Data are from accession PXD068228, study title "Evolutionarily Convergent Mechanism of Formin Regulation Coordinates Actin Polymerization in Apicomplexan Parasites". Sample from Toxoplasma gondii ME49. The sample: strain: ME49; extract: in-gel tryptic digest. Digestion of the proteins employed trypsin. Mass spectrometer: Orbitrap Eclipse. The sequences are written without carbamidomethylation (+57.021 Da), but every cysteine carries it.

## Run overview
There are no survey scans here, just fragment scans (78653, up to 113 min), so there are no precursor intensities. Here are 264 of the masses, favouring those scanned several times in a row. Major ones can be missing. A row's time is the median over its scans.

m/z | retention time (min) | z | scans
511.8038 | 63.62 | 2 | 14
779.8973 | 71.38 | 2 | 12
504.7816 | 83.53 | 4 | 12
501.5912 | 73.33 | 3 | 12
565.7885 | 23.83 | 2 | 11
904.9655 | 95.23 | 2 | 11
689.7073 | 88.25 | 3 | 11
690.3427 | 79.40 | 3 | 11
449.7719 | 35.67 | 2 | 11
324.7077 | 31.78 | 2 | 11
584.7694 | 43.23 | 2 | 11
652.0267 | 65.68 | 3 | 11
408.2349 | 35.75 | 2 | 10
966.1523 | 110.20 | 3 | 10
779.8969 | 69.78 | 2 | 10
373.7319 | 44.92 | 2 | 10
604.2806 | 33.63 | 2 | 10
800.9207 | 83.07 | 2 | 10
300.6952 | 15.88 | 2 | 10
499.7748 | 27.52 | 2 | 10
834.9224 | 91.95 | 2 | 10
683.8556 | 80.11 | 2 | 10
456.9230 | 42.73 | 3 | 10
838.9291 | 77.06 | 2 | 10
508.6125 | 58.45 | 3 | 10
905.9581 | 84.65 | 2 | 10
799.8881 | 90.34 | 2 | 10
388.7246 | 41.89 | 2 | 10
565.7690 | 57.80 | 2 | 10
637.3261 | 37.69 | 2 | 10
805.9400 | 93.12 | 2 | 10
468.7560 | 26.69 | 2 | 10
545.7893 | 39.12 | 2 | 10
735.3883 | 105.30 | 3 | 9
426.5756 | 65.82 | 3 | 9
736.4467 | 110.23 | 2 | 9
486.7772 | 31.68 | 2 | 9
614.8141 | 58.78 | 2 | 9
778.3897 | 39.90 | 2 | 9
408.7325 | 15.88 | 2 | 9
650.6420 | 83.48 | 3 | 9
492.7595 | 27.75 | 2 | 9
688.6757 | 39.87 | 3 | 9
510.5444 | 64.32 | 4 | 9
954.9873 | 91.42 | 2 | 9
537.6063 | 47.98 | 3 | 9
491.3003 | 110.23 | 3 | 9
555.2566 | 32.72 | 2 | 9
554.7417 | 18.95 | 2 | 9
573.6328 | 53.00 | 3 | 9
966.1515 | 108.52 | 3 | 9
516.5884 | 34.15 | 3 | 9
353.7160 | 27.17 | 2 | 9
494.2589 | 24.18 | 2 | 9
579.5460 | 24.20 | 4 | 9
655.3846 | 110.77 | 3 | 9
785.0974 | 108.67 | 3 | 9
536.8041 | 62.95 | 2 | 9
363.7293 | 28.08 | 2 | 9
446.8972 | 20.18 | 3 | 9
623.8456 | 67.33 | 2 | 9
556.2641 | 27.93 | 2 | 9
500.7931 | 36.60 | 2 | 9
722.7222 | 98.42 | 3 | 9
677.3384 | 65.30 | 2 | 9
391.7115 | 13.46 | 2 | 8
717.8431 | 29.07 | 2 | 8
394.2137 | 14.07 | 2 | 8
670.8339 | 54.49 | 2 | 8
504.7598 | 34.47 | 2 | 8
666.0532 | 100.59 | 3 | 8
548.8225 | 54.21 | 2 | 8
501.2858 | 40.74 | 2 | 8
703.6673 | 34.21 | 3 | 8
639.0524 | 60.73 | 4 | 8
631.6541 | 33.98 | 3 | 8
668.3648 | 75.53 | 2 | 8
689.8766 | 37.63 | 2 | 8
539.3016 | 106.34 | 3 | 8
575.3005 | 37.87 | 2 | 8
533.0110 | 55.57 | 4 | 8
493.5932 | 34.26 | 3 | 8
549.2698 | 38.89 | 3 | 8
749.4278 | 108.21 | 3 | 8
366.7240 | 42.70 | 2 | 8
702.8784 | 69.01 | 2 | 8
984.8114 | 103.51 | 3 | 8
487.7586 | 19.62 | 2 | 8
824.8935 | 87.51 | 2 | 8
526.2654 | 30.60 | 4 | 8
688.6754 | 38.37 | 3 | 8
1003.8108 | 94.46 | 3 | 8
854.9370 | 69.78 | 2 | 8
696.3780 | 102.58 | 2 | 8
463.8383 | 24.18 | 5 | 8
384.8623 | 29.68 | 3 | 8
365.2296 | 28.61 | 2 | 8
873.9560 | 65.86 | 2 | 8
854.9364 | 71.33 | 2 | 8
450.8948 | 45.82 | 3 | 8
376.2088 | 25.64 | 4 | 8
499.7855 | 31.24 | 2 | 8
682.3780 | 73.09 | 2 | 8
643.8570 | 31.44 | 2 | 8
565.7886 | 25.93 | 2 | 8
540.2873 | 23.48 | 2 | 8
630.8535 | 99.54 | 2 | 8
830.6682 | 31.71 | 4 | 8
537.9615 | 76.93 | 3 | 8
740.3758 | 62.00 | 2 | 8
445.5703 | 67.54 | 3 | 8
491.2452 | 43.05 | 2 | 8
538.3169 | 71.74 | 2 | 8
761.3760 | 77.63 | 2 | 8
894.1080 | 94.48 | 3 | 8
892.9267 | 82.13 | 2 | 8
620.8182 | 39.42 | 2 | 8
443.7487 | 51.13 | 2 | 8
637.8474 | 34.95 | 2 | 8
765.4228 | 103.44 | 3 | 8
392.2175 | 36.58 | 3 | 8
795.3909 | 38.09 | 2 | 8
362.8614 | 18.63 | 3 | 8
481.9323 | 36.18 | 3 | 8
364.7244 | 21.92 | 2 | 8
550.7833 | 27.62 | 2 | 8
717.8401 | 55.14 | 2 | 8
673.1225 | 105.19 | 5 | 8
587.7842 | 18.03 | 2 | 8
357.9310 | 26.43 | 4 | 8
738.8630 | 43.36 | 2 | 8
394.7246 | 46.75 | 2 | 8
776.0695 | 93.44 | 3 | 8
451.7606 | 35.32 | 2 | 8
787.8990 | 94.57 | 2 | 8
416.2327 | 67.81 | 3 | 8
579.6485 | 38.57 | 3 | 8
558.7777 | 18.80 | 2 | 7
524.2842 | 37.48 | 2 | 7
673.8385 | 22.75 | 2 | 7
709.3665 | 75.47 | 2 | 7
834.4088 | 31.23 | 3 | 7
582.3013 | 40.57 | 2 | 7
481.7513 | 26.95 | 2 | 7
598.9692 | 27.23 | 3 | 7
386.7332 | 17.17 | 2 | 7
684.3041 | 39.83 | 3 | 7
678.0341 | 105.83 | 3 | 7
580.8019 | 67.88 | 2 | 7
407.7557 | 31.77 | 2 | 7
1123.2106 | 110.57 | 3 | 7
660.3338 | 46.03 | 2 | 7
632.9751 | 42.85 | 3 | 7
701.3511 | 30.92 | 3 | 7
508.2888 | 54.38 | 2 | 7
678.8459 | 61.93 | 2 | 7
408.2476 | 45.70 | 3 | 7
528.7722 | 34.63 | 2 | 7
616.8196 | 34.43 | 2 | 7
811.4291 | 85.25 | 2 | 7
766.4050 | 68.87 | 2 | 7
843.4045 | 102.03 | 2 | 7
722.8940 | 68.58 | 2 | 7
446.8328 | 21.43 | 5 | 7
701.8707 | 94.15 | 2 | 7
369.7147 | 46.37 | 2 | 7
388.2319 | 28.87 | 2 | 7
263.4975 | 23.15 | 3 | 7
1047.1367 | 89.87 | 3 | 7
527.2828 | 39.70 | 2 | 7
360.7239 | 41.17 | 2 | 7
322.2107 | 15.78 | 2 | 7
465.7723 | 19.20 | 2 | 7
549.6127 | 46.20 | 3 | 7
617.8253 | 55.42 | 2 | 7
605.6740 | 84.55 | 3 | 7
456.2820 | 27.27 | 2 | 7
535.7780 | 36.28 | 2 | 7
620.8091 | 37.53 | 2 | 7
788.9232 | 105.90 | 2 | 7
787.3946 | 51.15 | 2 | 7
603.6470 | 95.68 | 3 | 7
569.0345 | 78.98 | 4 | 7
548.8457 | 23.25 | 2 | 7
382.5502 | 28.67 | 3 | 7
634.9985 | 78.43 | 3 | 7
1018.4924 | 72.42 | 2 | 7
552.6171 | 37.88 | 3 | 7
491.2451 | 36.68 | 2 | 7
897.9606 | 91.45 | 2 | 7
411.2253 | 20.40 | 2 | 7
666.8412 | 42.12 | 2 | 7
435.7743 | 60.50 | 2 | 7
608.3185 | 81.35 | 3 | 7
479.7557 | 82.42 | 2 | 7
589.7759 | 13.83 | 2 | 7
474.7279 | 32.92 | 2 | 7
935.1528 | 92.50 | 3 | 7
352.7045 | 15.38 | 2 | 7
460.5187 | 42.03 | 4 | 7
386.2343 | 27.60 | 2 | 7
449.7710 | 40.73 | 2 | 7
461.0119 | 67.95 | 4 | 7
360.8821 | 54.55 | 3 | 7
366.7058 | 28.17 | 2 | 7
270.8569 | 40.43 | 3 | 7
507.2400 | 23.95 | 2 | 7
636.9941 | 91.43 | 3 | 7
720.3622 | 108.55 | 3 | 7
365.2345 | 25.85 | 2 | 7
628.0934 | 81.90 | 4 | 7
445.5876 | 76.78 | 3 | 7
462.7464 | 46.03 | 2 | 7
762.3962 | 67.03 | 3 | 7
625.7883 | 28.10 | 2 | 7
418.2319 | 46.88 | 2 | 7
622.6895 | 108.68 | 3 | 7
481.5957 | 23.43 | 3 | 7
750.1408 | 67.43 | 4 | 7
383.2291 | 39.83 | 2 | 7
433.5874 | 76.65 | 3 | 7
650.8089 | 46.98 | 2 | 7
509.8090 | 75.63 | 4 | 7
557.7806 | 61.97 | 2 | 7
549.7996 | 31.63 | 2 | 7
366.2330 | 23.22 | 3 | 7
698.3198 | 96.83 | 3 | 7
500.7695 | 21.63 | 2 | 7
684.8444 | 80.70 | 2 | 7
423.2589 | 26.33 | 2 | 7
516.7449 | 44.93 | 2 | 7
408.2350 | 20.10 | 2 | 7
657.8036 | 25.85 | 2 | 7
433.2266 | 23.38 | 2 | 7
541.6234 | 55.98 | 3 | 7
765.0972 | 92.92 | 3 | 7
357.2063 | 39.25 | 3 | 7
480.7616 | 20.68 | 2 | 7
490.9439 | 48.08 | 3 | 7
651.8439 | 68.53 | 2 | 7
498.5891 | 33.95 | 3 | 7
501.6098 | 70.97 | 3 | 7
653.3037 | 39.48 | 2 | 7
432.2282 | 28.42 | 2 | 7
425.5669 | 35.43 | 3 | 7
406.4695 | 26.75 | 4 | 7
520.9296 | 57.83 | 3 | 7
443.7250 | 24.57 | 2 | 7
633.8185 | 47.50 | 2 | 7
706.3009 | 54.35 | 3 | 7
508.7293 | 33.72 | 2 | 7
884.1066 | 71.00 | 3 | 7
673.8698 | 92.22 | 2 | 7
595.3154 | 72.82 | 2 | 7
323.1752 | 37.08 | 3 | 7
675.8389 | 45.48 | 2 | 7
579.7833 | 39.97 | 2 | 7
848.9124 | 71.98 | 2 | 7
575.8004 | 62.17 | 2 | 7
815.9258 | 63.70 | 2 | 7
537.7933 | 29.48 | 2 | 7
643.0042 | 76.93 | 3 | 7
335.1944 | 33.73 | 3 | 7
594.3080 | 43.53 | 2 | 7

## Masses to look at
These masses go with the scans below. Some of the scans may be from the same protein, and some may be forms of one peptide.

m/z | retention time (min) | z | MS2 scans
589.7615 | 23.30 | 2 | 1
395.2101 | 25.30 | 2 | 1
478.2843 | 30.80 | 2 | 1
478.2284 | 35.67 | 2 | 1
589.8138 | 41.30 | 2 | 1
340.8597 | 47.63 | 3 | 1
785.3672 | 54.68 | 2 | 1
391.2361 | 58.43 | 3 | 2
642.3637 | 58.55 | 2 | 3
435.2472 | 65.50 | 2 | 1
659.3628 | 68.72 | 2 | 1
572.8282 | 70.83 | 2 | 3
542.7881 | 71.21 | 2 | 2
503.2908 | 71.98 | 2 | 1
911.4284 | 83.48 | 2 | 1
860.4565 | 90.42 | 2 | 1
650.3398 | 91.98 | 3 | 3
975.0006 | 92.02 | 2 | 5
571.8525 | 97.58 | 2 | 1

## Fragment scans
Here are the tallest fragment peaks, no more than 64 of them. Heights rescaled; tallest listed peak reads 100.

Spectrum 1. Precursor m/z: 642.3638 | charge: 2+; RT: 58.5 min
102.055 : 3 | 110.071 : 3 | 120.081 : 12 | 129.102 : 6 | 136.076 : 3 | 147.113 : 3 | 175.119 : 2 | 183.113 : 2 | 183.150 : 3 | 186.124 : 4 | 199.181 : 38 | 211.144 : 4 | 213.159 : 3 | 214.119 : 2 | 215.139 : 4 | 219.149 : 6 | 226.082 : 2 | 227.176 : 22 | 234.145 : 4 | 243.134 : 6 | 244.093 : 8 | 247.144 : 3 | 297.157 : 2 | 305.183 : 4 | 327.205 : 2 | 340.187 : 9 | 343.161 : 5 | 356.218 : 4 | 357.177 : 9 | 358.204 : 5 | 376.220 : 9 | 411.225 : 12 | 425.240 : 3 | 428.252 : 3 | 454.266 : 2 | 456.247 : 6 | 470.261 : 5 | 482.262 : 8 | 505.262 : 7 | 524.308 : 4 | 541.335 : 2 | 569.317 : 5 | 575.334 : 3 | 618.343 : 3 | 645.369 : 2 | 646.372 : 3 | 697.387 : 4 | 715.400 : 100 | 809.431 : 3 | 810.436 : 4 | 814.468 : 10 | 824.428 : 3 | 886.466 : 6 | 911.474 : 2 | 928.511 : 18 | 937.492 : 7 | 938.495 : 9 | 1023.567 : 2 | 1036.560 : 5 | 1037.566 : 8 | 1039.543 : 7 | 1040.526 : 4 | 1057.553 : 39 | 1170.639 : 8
Proposed sequence: ILENVPLEAASK
Conf.: 0.99
Explained peaks: 102.055 = imm(E) | 129.102 = y1-H2O | 147.113 = y1 | 183.150 = int PL-CO | 186.124 = int NV-CO | 199.181 = a2 | 211.144 = int PL | 214.119 = int NV | 215.139 = int LE-CO | 226.082 = int EN-H2O | 227.176 = b2 | 234.145 = y2 | 243.134 = int LE | 244.093 = int EN | 305.183 = y3 | 340.187 = int PLE | 343.161 = int ENV | 356.218 = b3 | 357.177 = int LEN | 358.204 = y7++ | 376.220 = y4 | 411.225 = int PLEA | 456.247 = y9-NH3++ | 470.261 = b4 | 482.262 = int PLEAA | 505.262 = y5 | 618.343 = y6 | 697.387 = y7-H2O | 715.400 = y7 | 814.468 = y8 | 928.511 = y9 | 1039.543 = y10-H2O | 1040.526 = y10-NH3 | 1057.553 = y10 | 1170.639 = y11

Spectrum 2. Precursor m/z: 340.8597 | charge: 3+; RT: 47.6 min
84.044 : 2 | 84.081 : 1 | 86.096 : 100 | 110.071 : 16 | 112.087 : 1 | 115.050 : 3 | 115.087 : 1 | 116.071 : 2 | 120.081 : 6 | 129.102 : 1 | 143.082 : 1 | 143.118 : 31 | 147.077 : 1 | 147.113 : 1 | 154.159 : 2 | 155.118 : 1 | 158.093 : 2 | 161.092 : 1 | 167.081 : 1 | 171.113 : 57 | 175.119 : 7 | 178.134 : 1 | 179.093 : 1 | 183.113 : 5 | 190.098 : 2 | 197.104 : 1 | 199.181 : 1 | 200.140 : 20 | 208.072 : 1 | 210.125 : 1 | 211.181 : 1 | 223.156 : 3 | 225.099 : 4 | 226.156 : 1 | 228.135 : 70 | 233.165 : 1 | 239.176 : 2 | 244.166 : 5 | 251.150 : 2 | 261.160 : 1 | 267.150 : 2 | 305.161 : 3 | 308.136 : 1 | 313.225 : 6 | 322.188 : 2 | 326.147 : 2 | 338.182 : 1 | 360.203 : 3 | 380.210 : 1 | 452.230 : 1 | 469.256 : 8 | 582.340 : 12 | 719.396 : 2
Proposed sequence: LTSHLFFR
Conf.: 0.99
Explained peaks: 86.096 = imm(L/I) | 110.071 = imm(H) | 112.087 = imm(R-NH3) | 120.081 = imm(F) | 158.093 = y1-NH3 | 175.119 = y1 | 305.161 = y2-NH3 | 308.136 = int TSH-H2O | 322.188 = y2 | 326.147 = int TSH | 338.182 = int SHL | 360.203 = y5++ | 452.230 = y3-NH3 | 469.256 = y3 | 582.340 = y4 | 719.396 = y5

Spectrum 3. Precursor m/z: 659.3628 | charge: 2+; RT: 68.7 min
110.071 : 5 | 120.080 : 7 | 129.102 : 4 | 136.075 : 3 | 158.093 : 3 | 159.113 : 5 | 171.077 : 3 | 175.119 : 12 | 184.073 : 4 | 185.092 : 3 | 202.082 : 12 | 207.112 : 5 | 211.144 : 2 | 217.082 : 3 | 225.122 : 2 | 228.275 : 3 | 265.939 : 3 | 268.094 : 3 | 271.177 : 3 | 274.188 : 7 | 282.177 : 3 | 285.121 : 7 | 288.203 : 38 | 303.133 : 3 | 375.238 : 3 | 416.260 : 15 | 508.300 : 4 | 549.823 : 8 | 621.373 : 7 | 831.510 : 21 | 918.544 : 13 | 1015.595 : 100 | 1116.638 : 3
Proposed sequence: NSTPSPLFVVTR
Conf.: 0.98
Explained peaks: 120.080 = imm(F) | 158.093 = y1-NH3 | 175.119 = y1 | 184.073 = b2-H2O | 185.092 = int PS | 202.082 = b2 | 211.144 = int PL | 285.121 = b3-H2O | 303.133 = b3 | 375.238 = y3 | 416.260 = y7++ | 508.300 = y9++ | 549.823 = y10-H2O++ | 621.373 = y5 | 831.510 = y7 | 918.544 = y8 | 1015.595 = y9 | 1116.638 = y10

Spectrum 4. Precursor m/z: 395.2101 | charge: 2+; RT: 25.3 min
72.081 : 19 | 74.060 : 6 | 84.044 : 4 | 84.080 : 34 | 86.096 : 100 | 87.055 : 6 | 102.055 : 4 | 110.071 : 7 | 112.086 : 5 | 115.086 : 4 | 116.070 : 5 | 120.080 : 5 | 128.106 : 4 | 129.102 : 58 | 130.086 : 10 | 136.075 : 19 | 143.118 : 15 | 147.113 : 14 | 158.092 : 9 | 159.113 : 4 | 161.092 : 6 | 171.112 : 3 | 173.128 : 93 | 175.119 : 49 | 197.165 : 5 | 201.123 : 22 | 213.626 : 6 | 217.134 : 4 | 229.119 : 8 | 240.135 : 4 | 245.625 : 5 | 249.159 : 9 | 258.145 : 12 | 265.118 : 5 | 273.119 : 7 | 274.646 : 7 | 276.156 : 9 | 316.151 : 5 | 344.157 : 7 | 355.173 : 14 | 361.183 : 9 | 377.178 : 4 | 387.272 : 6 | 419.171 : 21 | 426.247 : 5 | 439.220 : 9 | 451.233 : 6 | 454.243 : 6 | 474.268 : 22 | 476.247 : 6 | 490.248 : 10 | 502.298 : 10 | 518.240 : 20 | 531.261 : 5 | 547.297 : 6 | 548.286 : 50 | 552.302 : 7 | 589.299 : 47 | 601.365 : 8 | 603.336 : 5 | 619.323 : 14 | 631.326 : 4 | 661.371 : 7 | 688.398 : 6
Proposed sequence: SLDLADR
Conf.: 0.98
Explained peaks: 86.096 = imm(L/I) | 112.086 = imm(R-NH3) | 158.092 = y1-NH3 | 173.128 = a2 | 175.119 = y1 | 201.123 = b2 | 229.119 = int LD | 273.119 = y2-NH3 | 316.151 = b3 | 344.157 = y3-NH3 | 361.183 = y3 | 474.268 = y4 | 589.299 = y5
Probably mixed in: TSVDLVR/2 at m/z 395.23, with 387.272 = y3 | 502.298 = y4 | 601.365 = y5 | 688.398 = y6

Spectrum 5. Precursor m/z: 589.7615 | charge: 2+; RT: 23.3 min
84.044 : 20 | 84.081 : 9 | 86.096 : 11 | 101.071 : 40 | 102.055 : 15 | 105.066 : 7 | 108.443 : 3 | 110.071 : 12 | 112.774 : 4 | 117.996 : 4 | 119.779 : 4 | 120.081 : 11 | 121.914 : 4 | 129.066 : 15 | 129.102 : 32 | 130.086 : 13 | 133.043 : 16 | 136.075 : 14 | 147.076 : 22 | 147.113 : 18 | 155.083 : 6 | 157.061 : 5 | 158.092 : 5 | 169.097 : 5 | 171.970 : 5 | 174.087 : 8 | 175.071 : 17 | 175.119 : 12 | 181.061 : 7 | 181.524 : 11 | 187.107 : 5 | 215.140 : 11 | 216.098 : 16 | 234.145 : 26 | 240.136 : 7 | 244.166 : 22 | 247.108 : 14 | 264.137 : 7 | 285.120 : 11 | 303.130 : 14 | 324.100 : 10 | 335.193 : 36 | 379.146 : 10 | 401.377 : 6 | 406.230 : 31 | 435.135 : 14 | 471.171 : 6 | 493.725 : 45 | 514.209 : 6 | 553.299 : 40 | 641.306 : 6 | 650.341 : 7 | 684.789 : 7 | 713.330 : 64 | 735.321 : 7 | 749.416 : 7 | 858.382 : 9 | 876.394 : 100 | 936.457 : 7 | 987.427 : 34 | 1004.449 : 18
Proposed sequence: SSQYCFATSK
Conf.: 0.99
Explained peaks: 84.044 = imm(Q-NH3) | 84.081 = imm(K-NH3) | 101.071 = imm(Q) | 120.081 = imm(F) | 129.102 = y1-H2O | 130.086 = y1-NH3 | 133.043 = imm(C(cam)) | 136.075 = imm(Y) | 147.076 = a2 | 147.113 = y1 | 157.061 = b2-H2O | 175.071 = b2 | 216.098 = int SQ | 234.145 = y2 | 285.120 = b3-H2O | 303.130 = b3 | 324.100 = int YC | 335.193 = y3 | 379.146 = int CFA | 406.230 = y4 | 471.171 = int YCF | 493.725 = y8-H2O++ | 553.299 = y5 | 713.330 = y6 | 858.382 = y7-H2O | 876.394 = y7 | 987.427 = y8-NH3 | 1004.449 = y8

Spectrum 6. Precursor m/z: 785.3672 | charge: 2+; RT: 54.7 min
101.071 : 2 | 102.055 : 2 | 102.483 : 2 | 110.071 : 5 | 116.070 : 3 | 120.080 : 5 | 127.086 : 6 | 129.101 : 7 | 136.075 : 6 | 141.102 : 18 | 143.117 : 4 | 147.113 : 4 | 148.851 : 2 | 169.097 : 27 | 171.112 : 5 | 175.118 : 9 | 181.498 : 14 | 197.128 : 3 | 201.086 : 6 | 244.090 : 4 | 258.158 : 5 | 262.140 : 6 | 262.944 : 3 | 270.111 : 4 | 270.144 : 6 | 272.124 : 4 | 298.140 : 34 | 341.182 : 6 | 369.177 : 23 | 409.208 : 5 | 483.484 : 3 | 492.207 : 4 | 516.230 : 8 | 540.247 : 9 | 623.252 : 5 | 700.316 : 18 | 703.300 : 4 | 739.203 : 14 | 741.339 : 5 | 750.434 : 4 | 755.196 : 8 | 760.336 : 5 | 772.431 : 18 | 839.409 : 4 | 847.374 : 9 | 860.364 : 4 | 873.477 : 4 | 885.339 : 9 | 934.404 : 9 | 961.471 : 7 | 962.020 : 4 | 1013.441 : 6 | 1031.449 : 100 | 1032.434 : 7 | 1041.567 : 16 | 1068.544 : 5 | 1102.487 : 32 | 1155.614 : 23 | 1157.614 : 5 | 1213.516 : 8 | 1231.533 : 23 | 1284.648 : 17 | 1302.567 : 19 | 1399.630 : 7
Proposed sequence: VAPAEAPSSGYMFDK
Conf.: 0.99
Explained peaks: 102.055 = imm(E) | 120.080 = imm(F) | 129.101 = y1-H2O | 136.075 = imm(Y) | 141.102 = int AP-CO | 143.117 = a2 | 147.113 = y1 | 169.097 = int AP | 171.112 = b2 | 201.086 = int AE | 262.140 = y2 | 272.124 = int AEA | 298.140 = int PAE | 369.177 = int APAE | 409.208 = y3 | 492.207 = int PSSGY | 516.230 = y9++ | 540.247 = y4 | 623.252 = int PSSGYM | 700.316 = y13++ | 760.336 = y6 | 847.374 = y7 | 934.404 = y8 | 1013.441 = y9-H2O | 1031.449 = y9 | 1102.487 = y10 | 1213.516 = y11-H2O | 1231.533 = y11 | 1302.567 = y12 | 1399.630 = y13

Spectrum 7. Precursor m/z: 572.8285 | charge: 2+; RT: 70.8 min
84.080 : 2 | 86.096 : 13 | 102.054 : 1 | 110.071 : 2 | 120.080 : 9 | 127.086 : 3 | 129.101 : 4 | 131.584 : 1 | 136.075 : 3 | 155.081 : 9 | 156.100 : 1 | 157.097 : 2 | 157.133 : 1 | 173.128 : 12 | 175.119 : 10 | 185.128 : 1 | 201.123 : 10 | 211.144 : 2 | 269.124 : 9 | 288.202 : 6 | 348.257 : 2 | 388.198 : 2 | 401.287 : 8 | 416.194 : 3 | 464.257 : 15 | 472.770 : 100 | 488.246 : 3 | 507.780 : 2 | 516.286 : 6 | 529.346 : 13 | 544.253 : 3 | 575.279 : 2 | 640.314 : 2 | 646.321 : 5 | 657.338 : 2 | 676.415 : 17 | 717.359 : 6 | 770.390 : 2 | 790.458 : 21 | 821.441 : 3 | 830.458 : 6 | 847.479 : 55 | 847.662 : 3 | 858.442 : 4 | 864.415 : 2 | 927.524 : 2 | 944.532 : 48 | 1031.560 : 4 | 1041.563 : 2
Proposed sequence: LSPGNFQILR
Conf.: 0.99
Explained peaks: 86.096 = imm(L/I) | 120.080 = imm(F) | 127.086 = int PG-CO | 155.081 = int PG | 173.128 = a2 | 175.119 = y1 | 201.123 = b2 | 269.124 = int PGN | 288.202 = y2 | 401.287 = y3 | 416.194 = int PGNF | 464.257 = y8-NH3++ | 472.770 = y8++ | 516.286 = y9++ | 529.346 = y4 | 544.253 = int PGNFQ | 657.338 = int PGNFQI | 676.415 = y5 | 790.458 = y6 | 830.458 = y7-NH3 | 847.479 = y7 | 944.532 = y8 | 1031.560 = y9

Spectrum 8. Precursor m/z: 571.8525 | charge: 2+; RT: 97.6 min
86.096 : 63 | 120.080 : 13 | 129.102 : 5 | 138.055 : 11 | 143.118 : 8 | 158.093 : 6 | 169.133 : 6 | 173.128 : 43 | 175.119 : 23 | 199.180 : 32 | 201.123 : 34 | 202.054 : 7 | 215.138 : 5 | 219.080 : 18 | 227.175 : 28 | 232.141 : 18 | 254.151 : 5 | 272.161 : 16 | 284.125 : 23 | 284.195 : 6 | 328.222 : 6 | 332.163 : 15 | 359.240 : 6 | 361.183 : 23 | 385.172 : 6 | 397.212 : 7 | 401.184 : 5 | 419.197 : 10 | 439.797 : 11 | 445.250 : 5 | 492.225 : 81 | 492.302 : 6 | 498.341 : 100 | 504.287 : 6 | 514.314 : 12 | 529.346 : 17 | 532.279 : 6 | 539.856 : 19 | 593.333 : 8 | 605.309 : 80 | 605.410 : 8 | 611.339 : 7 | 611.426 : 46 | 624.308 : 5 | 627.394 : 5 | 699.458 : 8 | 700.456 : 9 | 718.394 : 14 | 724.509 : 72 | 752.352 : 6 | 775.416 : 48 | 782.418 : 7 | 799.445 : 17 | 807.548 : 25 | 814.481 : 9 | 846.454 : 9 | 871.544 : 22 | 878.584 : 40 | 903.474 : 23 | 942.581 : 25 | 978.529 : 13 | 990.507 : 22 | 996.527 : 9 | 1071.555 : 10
Proposed sequence: SLAM[Oxidation]LLPILR
Conf.: 0.99
Explained peaks: 86.096 = imm(L/I) | 158.093 = y1-NH3 | 173.128 = a2 | 175.119 = y1 | 201.123 = b2 | 254.151 = b3-H2O | 272.161 = b3 | 332.163 = int LAM[Oxidation] | 401.184 = b4-H2O | 419.197 = b4 | 445.250 = int LAM[Oxidation]L | 498.341 = y4 | 504.287 = a5 | 532.279 = b5 | 539.856 = p-CH4SO++ | 611.426 = y5 | 724.509 = y6 | 807.548 = y7-CH4SO | 871.544 = y7 | 878.584 = y8-CH4SO | 942.581 = y8
Probably mixed in: LLTPADLSGAGLLMEGR/3 at m/z 571.98, with 227.175 = b2 | 232.141 = y2 | 328.222 = b3 | 361.183 = y3 | 492.225 = y4 | 605.309 = y5 | 611.339 = b6 | 718.394 = y6 | 775.416 = y7 | 846.454 = y8 | 903.474 = y9 | 990.507 = y10

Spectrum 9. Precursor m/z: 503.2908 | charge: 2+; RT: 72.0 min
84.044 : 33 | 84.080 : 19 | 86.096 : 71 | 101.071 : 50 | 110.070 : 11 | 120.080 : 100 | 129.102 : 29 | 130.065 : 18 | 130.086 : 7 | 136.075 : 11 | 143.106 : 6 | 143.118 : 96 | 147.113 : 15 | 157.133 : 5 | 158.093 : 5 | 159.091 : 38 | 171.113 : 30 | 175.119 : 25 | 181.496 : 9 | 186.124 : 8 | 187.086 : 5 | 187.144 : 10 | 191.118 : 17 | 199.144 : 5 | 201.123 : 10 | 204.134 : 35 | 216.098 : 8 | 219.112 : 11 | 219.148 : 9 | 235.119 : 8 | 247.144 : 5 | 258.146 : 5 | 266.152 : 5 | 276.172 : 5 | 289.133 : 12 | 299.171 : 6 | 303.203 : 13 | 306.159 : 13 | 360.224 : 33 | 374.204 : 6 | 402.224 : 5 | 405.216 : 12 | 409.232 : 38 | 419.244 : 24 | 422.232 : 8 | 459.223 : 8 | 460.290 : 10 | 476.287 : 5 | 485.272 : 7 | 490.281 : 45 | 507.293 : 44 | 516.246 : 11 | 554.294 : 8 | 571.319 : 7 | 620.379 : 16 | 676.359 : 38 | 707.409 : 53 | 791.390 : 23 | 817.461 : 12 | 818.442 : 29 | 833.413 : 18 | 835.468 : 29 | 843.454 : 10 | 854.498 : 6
Proposed sequence: GLQSLFGVGK
Conf.: 0.99
Explained peaks: 84.044 = imm(Q-NH3) | 84.080 = imm(K-NH3) | 86.096 = imm(L/I) | 101.071 = imm(Q) | 120.080 = imm(F) | 129.102 = y1-H2O | 130.086 = y1-NH3 | 143.118 = a2 | 147.113 = y1 | 171.113 = b2 | 186.124 = y2-H2O | 201.123 = int SL | 204.134 = y2 | 216.098 = int QS | 299.171 = b3 | 303.203 = y3 | 360.224 = y4 | 405.216 = int SLFG | 409.232 = y8-H2O++ | 507.293 = y5 | 620.379 = y6 | 707.409 = y7 | 817.461 = y8-H2O | 818.442 = y8-NH3 | 835.468 = y8

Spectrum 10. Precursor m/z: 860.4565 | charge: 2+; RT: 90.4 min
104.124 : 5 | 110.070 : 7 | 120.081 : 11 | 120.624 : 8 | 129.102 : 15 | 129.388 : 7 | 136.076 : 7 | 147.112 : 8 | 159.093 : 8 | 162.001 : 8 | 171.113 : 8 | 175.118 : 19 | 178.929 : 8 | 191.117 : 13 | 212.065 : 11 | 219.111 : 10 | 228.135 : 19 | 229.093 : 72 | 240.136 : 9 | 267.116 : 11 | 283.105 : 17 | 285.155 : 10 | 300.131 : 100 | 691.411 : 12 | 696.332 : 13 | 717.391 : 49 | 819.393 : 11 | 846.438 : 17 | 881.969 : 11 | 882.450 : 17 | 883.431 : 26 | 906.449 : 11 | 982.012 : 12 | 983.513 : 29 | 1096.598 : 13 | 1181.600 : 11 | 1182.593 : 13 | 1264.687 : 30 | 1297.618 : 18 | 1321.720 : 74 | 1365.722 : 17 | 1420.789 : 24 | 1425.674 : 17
Proposed sequence: NNAVGPALYEFNAVLK
Conf.: 0.99
Explained peaks: 120.081 = imm(F) | 129.102 = y1-H2O | 136.076 = imm(Y) | 147.112 = y1 | 171.113 = int AV | 212.065 = b2-NH3 | 228.135 = int AVG | 229.093 = b2 | 283.105 = b3-NH3 | 285.155 = int NAV | 300.131 = b3 | 691.411 = y6 | 882.450 = b9-H2O | 883.431 = b9-NH3 | 983.513 = y8 | 1096.598 = y9 | 1264.687 = y11 | 1321.720 = y12 | 1420.789 = y13

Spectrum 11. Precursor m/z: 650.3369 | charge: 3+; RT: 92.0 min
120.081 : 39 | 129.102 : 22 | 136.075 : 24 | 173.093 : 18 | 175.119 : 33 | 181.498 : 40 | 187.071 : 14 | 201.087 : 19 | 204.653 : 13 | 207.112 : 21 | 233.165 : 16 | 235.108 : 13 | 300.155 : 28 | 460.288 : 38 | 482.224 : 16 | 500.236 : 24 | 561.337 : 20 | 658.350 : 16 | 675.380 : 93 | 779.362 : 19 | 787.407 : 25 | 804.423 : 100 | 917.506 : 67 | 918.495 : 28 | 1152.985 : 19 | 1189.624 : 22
Proposed sequence: EALGEIFGSQLENTTALR
Conf.: 0.99
Explained peaks: 120.081 = imm(F) | 173.093 = a2 | 175.119 = y1 | 187.071 = int GE | 201.087 = b2 | 300.155 = int LGE | 460.288 = y4 | 482.224 = b5-H2O | 500.236 = b5 | 561.337 = y5 | 658.350 = y6-NH3 | 675.380 = y6 | 804.423 = y7 | 917.506 = y8 | 1189.624 = y11

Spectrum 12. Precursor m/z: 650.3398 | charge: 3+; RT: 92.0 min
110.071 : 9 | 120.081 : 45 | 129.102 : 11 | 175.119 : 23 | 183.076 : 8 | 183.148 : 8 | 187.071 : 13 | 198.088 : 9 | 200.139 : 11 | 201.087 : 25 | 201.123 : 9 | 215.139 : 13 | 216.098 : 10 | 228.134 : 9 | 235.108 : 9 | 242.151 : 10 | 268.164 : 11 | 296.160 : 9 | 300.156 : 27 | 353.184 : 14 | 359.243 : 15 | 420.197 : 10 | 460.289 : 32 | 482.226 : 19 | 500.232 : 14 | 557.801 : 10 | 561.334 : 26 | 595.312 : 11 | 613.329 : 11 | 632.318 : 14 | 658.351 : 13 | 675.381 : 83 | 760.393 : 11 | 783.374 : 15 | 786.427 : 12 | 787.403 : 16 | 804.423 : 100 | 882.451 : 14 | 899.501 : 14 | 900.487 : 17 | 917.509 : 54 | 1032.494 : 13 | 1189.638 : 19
Same precursor as scan 11 and at about the same time. Recurring here: that scan's b5, y1, y4, y5, y6, y7, y8 and y11.
Proposed sequence: EALGEIFGSQLENTTALR
Conf.: 0.99
Explained peaks: 120.081 = imm(F) | 175.119 = y1 | 183.076 = b2-H2O | 187.071 = int GE | 198.088 = int SQ-H2O | 201.087 = b2 | 216.098 = int SQ | 242.151 = int QL | 296.160 = b3-H2O | 300.156 = int LGE | 353.184 = b4-H2O | 359.243 = y3 | 460.289 = y4 | 482.226 = b5-H2O | 500.232 = b5 | 557.801 = y10-H2O++ | 561.334 = y5 | 595.312 = y11++ | 613.329 = b6 | 658.351 = y6-NH3 | 675.381 = y6 | 760.393 = b7 | 787.403 = y7-NH3 | 804.423 = y7 | 899.501 = y8-H2O | 900.487 = y8-NH3 | 917.509 = y8 | 1032.494 = b10 | 1189.638 = y11

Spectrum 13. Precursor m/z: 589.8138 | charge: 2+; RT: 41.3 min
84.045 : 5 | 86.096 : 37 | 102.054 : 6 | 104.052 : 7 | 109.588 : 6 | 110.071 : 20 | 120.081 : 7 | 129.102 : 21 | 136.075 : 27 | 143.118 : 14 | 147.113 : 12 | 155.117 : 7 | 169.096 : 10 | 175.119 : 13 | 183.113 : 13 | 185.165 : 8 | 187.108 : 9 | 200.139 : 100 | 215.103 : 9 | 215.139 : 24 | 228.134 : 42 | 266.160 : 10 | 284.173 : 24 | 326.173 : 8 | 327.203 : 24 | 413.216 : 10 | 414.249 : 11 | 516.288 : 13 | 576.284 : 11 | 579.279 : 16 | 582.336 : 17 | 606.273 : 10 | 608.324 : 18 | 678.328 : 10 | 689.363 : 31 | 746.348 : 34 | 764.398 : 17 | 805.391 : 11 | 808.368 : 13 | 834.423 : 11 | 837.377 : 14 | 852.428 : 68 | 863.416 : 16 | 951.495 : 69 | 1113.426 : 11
Proposed sequence: NLVYLYEHK
Conf.: 0.99
Explained peaks: 84.045 = imm(E-H2O) | 86.096 = imm(L/I) | 102.054 = imm(E) | 110.071 = imm(H) | 129.102 = y1-H2O | 136.075 = imm(Y) | 147.113 = y1 | 200.139 = a2 | 228.134 = b2 | 266.160 = y2-H2O | 284.173 = y2 | 327.203 = b3 | 413.216 = y3 | 576.284 = y4 | 689.363 = y5 | 834.423 = y6-H2O | 852.428 = y6 | 951.495 = y7

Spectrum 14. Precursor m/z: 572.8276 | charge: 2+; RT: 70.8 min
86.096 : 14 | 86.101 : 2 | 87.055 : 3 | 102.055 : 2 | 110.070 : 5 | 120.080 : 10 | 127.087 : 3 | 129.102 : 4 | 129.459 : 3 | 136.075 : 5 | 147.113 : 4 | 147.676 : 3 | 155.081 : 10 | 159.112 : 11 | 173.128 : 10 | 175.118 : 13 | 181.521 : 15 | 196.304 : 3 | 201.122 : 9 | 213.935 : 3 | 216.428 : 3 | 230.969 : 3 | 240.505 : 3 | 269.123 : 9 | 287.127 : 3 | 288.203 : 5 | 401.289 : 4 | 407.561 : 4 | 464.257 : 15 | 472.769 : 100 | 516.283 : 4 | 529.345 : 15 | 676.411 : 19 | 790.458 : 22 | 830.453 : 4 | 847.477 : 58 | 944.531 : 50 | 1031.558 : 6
The same precursor as scan 7 and at about the same time. Shared peaks include that scan's y4, y5, y6, y7, y8, y8++, y9 and y9++.
Proposed sequence: LSPGNFQILR
Conf.: 0.99
Explained peaks: 86.096 = imm(L/I) | 87.055 = imm(N) | 120.080 = imm(F) | 127.087 = int PG-CO | 155.081 = int PG | 173.128 = a2 | 175.118 = y1 | 201.122 = b2 | 269.123 = int PGN | 288.203 = y2 | 401.289 = y3 | 464.257 = y8-NH3++ | 472.769 = y8++ | 516.283 = y9++ | 529.345 = y4 | 676.411 = y5 | 790.458 = y6 | 830.453 = y7-NH3 | 847.477 = y7 | 944.531 = y8 | 1031.558 = y9

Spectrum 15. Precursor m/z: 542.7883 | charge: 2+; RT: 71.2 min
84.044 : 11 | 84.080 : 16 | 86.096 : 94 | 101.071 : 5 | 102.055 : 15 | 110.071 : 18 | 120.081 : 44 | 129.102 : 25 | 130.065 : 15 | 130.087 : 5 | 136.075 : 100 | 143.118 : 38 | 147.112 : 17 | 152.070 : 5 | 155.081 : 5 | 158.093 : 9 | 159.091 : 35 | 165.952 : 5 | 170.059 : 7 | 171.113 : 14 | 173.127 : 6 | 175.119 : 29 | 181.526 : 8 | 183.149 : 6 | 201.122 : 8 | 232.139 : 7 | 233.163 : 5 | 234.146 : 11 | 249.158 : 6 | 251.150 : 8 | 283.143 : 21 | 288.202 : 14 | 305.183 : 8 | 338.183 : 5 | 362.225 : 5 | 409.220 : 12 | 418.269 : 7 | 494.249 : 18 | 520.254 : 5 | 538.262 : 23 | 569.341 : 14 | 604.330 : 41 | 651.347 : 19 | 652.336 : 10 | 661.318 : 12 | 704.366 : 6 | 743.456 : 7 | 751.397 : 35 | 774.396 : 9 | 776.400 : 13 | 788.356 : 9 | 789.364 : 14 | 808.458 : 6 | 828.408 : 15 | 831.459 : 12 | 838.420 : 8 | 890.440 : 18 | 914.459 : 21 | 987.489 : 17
Proposed sequence: GLYFADLASK
Conf.: 0.99
Explained peaks: 84.080 = imm(K-NH3) | 86.096 = imm(L/I) | 120.081 = imm(F) | 129.102 = y1-H2O | 130.087 = y1-NH3 | 136.075 = imm(Y) | 143.118 = a2 | 147.112 = y1 | 171.113 = b2 | 234.146 = y2 | 305.183 = y3 | 418.269 = y4 | 604.330 = y6 | 751.397 = y7 | 914.459 = y8
Probably mixed in: IHSSYAEWLEAYR/3 at m/z 542.26, with 175.119 = y1 | 251.150 = b2 | 338.183 = b3 | 409.220 = y3 | 538.262 = y4 | 651.347 = y5 | 788.356 = b7

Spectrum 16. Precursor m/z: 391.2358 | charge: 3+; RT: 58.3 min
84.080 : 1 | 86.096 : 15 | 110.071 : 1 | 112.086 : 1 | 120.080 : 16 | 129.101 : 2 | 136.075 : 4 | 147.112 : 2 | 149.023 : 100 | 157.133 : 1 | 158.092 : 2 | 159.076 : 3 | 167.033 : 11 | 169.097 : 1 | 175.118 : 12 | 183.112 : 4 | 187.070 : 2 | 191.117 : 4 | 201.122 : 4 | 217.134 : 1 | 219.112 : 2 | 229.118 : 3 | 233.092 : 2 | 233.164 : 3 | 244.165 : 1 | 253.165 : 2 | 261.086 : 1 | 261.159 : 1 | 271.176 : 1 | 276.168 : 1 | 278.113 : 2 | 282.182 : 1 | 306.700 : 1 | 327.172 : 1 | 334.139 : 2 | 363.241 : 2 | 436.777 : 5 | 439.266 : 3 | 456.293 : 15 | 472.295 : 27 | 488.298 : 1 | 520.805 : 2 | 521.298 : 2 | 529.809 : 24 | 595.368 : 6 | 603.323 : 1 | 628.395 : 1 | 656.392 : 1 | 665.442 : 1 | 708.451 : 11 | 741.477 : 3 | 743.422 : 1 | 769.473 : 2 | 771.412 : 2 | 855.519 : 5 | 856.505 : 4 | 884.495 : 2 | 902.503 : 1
Proposed sequence: LDAFLRPALR
Conf.: 0.99
Explained peaks: 86.096 = imm(L/I) | 112.086 = imm(R-NH3) | 120.080 = imm(F) | 158.092 = y1-NH3 | 159.076 = int DA-CO | 169.097 = int PA | 175.118 = y1 | 187.070 = int DA | 191.117 = int AF-CO | 201.122 = a2 | 219.112 = int AF | 229.118 = b2 | 233.164 = int FL-CO | 261.159 = int FL | 271.176 = y2-NH3 | 282.182 = int PAL | 306.700 = y5++ | 334.139 = int DAF | 363.241 = y6++ | 436.777 = y7++ | 439.266 = y4-NH3 | 456.293 = y4 | 472.295 = y8++ | 488.298 = int AFLR | 520.805 = y9-H2O++ | 521.298 = y9-NH3++ | 529.809 = y9++ | 595.368 = y5-NH3 | 708.451 = y6-NH3 | 855.519 = y7-NH3 | 856.505 = a8 | 884.495 = b8

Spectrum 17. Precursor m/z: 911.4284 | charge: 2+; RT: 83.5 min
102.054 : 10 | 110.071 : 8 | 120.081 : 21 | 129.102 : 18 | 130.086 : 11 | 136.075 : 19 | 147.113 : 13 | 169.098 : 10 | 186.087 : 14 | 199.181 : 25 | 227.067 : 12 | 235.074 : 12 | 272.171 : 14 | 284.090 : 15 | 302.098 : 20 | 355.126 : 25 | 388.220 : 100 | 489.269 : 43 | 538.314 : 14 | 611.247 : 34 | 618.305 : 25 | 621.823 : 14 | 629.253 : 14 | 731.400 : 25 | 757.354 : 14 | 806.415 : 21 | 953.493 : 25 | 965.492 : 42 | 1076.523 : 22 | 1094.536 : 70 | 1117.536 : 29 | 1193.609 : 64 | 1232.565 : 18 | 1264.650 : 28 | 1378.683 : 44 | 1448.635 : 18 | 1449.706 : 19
Proposed sequence: EDGAANAVESFLETPGSK
Conf.: 0.99
Explained peaks: 102.054 = a1 | 120.081 = imm(F) | 129.102 = y1-H2O | 130.086 = y1-NH3 | 147.113 = y1 | 186.087 = int AN | 227.067 = b2-H2O | 284.090 = b3-H2O | 302.098 = b3 | 355.126 = b4-H2O | 388.220 = y4 | 489.269 = y5 | 611.247 = b7-H2O | 618.305 = y6 | 629.253 = b7 | 731.400 = y7 | 965.492 = y9 | 1076.523 = y10-H2O | 1094.536 = y10 | 1193.609 = y11 | 1264.650 = y12 | 1378.683 = y13 | 1449.706 = y14

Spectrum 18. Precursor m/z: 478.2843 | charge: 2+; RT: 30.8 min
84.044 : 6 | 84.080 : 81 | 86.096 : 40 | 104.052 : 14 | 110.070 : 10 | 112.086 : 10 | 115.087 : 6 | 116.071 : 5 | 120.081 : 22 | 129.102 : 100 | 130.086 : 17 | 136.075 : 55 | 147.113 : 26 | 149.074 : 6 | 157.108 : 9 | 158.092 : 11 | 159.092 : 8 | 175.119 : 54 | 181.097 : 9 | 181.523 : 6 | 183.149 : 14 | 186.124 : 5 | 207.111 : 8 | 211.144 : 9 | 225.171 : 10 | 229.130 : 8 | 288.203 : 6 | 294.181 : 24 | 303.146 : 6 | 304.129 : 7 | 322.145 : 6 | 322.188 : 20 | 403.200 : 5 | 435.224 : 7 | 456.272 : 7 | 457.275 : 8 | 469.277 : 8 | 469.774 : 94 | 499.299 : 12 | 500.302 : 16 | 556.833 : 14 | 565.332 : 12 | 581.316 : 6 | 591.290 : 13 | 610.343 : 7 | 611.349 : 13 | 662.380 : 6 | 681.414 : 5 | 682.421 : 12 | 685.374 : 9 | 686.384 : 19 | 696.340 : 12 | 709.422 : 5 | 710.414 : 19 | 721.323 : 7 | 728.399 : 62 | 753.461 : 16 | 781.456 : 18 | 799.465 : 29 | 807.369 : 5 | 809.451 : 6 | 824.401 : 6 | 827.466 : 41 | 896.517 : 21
Proposed sequence: KVYSALFK
Conf.: 0.99
Explained peaks: 84.080 = imm(K-NH3) | 86.096 = imm(L/I) | 120.081 = imm(F) | 129.102 = y1-H2O | 130.086 = y1-NH3 | 136.075 = imm(Y) | 147.113 = y1 | 211.144 = b2-NH3 | 294.181 = y2 | 435.224 = int YSAL | 469.277 = p-H2O++ | 469.774 = p-NH3++ | 565.332 = y5 | 662.380 = b6 | 728.399 = y6 | 781.456 = a7 | 809.451 = b7 | 827.466 = y7
Probably mixed in: RLWPGVAR/2 at m/z 477.79, with 175.119 = y1 | 456.272 = b3 | 499.299 = y5 | 610.343 = b5 | 685.374 = y6

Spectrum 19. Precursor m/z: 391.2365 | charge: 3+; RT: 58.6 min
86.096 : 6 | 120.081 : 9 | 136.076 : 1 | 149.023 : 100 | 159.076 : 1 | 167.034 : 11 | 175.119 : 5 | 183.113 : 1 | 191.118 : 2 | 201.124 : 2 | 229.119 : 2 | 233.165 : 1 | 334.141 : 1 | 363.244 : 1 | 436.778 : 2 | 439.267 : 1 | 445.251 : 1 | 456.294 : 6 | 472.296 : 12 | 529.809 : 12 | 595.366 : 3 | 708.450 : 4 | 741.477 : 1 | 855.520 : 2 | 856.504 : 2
Same precursor as scan 16 and at about the same time. Recurring here: that scan's b2, y1, y4, y6++, y7++, y8++ and y9++.
Proposed sequence: LDAFLRPALR
Conf.: 0.99
Explained peaks: 86.096 = imm(L/I) | 120.081 = imm(F) | 175.119 = y1 | 201.124 = a2 | 229.119 = b2 | 334.141 = int DAF | 363.244 = y6++ | 436.778 = y7++ | 439.267 = y4-NH3 | 456.294 = y4 | 472.296 = y8++ | 529.809 = y9++ | 595.366 = y5-NH3 | 708.450 = y6-NH3 | 855.520 = y7-NH3

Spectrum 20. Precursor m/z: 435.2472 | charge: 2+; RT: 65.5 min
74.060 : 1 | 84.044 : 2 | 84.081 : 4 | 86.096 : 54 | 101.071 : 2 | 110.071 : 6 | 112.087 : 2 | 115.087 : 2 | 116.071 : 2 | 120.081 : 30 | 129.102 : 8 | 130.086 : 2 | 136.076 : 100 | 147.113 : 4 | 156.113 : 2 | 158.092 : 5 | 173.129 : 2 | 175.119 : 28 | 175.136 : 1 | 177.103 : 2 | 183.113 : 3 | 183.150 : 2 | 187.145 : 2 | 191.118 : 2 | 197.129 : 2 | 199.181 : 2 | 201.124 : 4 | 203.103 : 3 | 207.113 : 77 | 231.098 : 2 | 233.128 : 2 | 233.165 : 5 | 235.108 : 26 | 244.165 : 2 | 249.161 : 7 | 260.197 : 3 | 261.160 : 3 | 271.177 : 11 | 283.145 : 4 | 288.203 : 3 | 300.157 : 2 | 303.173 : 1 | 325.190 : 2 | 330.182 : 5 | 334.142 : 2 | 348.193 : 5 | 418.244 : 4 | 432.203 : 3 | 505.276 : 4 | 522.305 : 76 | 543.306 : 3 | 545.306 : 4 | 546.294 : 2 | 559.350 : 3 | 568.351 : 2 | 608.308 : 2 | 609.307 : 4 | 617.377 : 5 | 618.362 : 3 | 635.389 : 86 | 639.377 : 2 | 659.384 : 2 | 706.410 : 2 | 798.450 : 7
Proposed sequence: AYISFLR
Conf.: 0.98
Explained peaks: 86.096 = imm(L/I) | 112.087 = imm(R-NH3) | 120.081 = imm(F) | 136.076 = imm(Y) | 158.092 = y1-NH3 | 173.129 = int IS-CO | 175.119 = y1 | 183.113 = int IS-H2O | 201.124 = int IS | 207.113 = a2 | 233.165 = int FL-CO | 235.108 = b2 | 261.160 = int FL | 271.177 = y2-NH3 | 288.203 = y2 | 330.182 = b3-H2O | 348.193 = b3 | 418.244 = y3-NH3 | 505.276 = y4-NH3 | 522.305 = y4 | 617.377 = y5-H2O | 618.362 = y5-NH3 | 635.389 = y5 | 798.450 = y6

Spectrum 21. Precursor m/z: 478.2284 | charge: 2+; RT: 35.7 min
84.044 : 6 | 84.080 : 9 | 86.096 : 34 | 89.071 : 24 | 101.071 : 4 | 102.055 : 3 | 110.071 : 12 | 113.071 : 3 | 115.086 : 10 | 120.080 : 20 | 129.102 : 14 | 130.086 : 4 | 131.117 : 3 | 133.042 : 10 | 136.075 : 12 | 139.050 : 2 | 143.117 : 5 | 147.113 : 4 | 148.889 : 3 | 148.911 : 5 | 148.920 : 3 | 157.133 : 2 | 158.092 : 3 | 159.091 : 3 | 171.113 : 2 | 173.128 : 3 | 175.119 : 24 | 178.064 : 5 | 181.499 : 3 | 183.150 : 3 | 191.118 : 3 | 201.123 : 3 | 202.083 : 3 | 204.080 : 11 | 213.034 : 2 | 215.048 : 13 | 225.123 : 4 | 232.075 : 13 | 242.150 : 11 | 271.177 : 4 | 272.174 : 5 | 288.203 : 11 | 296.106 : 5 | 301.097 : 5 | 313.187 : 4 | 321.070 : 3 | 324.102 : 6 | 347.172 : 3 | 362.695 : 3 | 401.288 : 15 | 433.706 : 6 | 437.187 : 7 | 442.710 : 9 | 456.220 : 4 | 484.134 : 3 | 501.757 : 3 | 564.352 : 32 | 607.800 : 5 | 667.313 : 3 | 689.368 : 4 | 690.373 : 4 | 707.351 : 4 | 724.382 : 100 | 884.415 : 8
Proposed sequence: ACCYLLR
Conf.: 0.99
Explained peaks: 86.096 = imm(L/I) | 133.042 = imm(C(cam)) | 136.075 = imm(Y) | 158.092 = y1-NH3 | 175.119 = y1 | 204.080 = a2 | 232.075 = b2 | 271.177 = y2-NH3 | 288.203 = y2 | 296.106 = int CY-CO | 321.070 = int CC | 324.102 = int CY | 362.695 = y5++ | 401.288 = y3 | 437.187 = int CYL | 442.710 = y6++ | 484.134 = int CCY | 564.352 = y4 | 707.351 = y5-NH3 | 724.382 = y5 | 884.415 = y6

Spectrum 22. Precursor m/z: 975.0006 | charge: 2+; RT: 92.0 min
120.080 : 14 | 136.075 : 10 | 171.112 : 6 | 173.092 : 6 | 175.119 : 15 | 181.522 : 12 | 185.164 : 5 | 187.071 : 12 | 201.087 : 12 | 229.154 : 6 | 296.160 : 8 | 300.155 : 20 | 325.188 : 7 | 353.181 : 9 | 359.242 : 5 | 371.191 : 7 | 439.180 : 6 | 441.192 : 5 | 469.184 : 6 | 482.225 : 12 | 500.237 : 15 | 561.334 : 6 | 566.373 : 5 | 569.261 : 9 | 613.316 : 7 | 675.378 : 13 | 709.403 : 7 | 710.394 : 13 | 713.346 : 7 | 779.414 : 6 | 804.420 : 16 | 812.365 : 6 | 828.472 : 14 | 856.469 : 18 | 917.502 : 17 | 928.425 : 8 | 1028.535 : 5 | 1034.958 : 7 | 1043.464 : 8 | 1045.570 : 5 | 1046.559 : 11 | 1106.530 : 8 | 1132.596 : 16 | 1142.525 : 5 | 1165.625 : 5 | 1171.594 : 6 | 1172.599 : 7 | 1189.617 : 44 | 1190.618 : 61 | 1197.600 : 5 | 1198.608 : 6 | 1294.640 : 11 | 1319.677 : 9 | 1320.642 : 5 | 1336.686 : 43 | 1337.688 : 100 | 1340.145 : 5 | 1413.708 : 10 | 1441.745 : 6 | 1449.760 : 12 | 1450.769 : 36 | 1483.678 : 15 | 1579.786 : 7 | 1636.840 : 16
The same neutral mass as scan 11, at another charge and at about the same time. Shared peaks include that scan's b2, b5, y1, y5, y6, y7, y8 and y11.
Proposed sequence: EALGEIFGSQLENTTALR
Conf.: 0.99
Explained peaks: 120.080 = imm(F) | 173.092 = a2 | 175.119 = y1 | 201.087 = b2 | 296.160 = b3-H2O | 300.155 = int LGE | 353.181 = b4-H2O | 359.242 = y3 | 371.191 = b4 | 482.225 = b5-H2O | 500.237 = b5 | 561.334 = y5 | 613.316 = b6 | 675.378 = y6 | 804.420 = y7 | 917.502 = y8 | 1028.535 = y9-NH3 | 1045.570 = y9 | 1132.596 = y10 | 1171.594 = y11-H2O | 1172.599 = y11-NH3 | 1189.617 = y11 | 1190.618 = y11 iso1 | 1336.686 = y12 | 1449.760 = y13

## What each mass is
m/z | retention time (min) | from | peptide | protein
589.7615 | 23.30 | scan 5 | SSQYCFATSK | Poly [ADP-ribose] polymerase (S8GIX6)
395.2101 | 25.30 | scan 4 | SLDLADR | Tetratricopeptide repeat-containing protein (A0A125YL51)
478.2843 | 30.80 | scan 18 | KVYSALFK | Tetratricopeptide repeat-containing protein (A0A125YL51)
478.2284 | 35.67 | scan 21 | ACCYLLR | Tetratricopeptide repeat-containing protein (A0A125YL51)
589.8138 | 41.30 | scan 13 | NLVYLYEHK | Tetratricopeptide repeat-containing protein (A0A125YL51)
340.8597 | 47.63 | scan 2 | LTSHLFFR | Tetratricopeptide repeat-containing protein (A0A125YL51)
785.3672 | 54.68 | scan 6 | VAPAEAPSSGYMFDK | Poly [ADP-ribose] polymerase (S8GIX6)
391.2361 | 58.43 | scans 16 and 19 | LDAFLRPALR | Tetratricopeptide repeat-containing protein (A0A125YL51)
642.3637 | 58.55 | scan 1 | ILENVPLEAASK | Tetratricopeptide repeat-containing protein (A0A125YL51)
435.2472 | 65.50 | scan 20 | AYISFLR | Tetratricopeptide repeat-containing protein (A0A125YL51)
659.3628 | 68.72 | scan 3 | NSTPSPLFVVTR | Tetratricopeptide repeat-containing protein (A0A125YL51)
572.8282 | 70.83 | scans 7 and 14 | LSPGNFQILR | Tetratricopeptide repeat-containing protein (A0A125YL51)
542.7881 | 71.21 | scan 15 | GLYFADLASK | Poly [ADP-ribose] polymerase (S8GIX6)
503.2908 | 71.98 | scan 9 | GLQSLFGVGK | Poly [ADP-ribose] polymerase (S8GIX6)
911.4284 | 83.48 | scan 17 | EDGAANAVESFLETPGSK | Tetratricopeptide repeat-containing protein (A0A125YL51)
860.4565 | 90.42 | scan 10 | NNAVGPALYEFNAVLK | Tetratricopeptide repeat-containing protein (A0A125YL51)
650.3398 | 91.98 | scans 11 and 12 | EALGEIFGSQLENTTALR | Tetratricopeptide repeat-containing protein (A0A125YL51)
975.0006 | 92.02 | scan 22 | EALGEIFGSQLENTTALR | Tetratricopeptide repeat-containing protein (A0A125YL51)
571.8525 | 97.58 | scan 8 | SLAM[Oxidation]LLPILR | Tetratricopeptide repeat-containing protein (A0A125YL51)

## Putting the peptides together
- Scans 1, 2, 3, 4, 7, 8, 10, 11, 12, 13, 14, 16, 17, 18, 19, 20, 21 and 22: 14 peptides of Tetratricopeptide repeat-containing protein (TGME49_223710, A0A125YL51). These scans cover residues 24-32, 117-126, 253-260, 352-363, 408-417, 478-495, 570-576, 582-588, 630-645, 669-675, 680-687, 754-765, 794-803 and 841-858 of its 964 residues.
- Scans 5, 6, 9 and 15: 4 peptides of Poly [ADP-ribose] polymerase (TGME49_270840, S8GIX6). These scans cover residues 852-886 and 920-929 of its 1012 residues.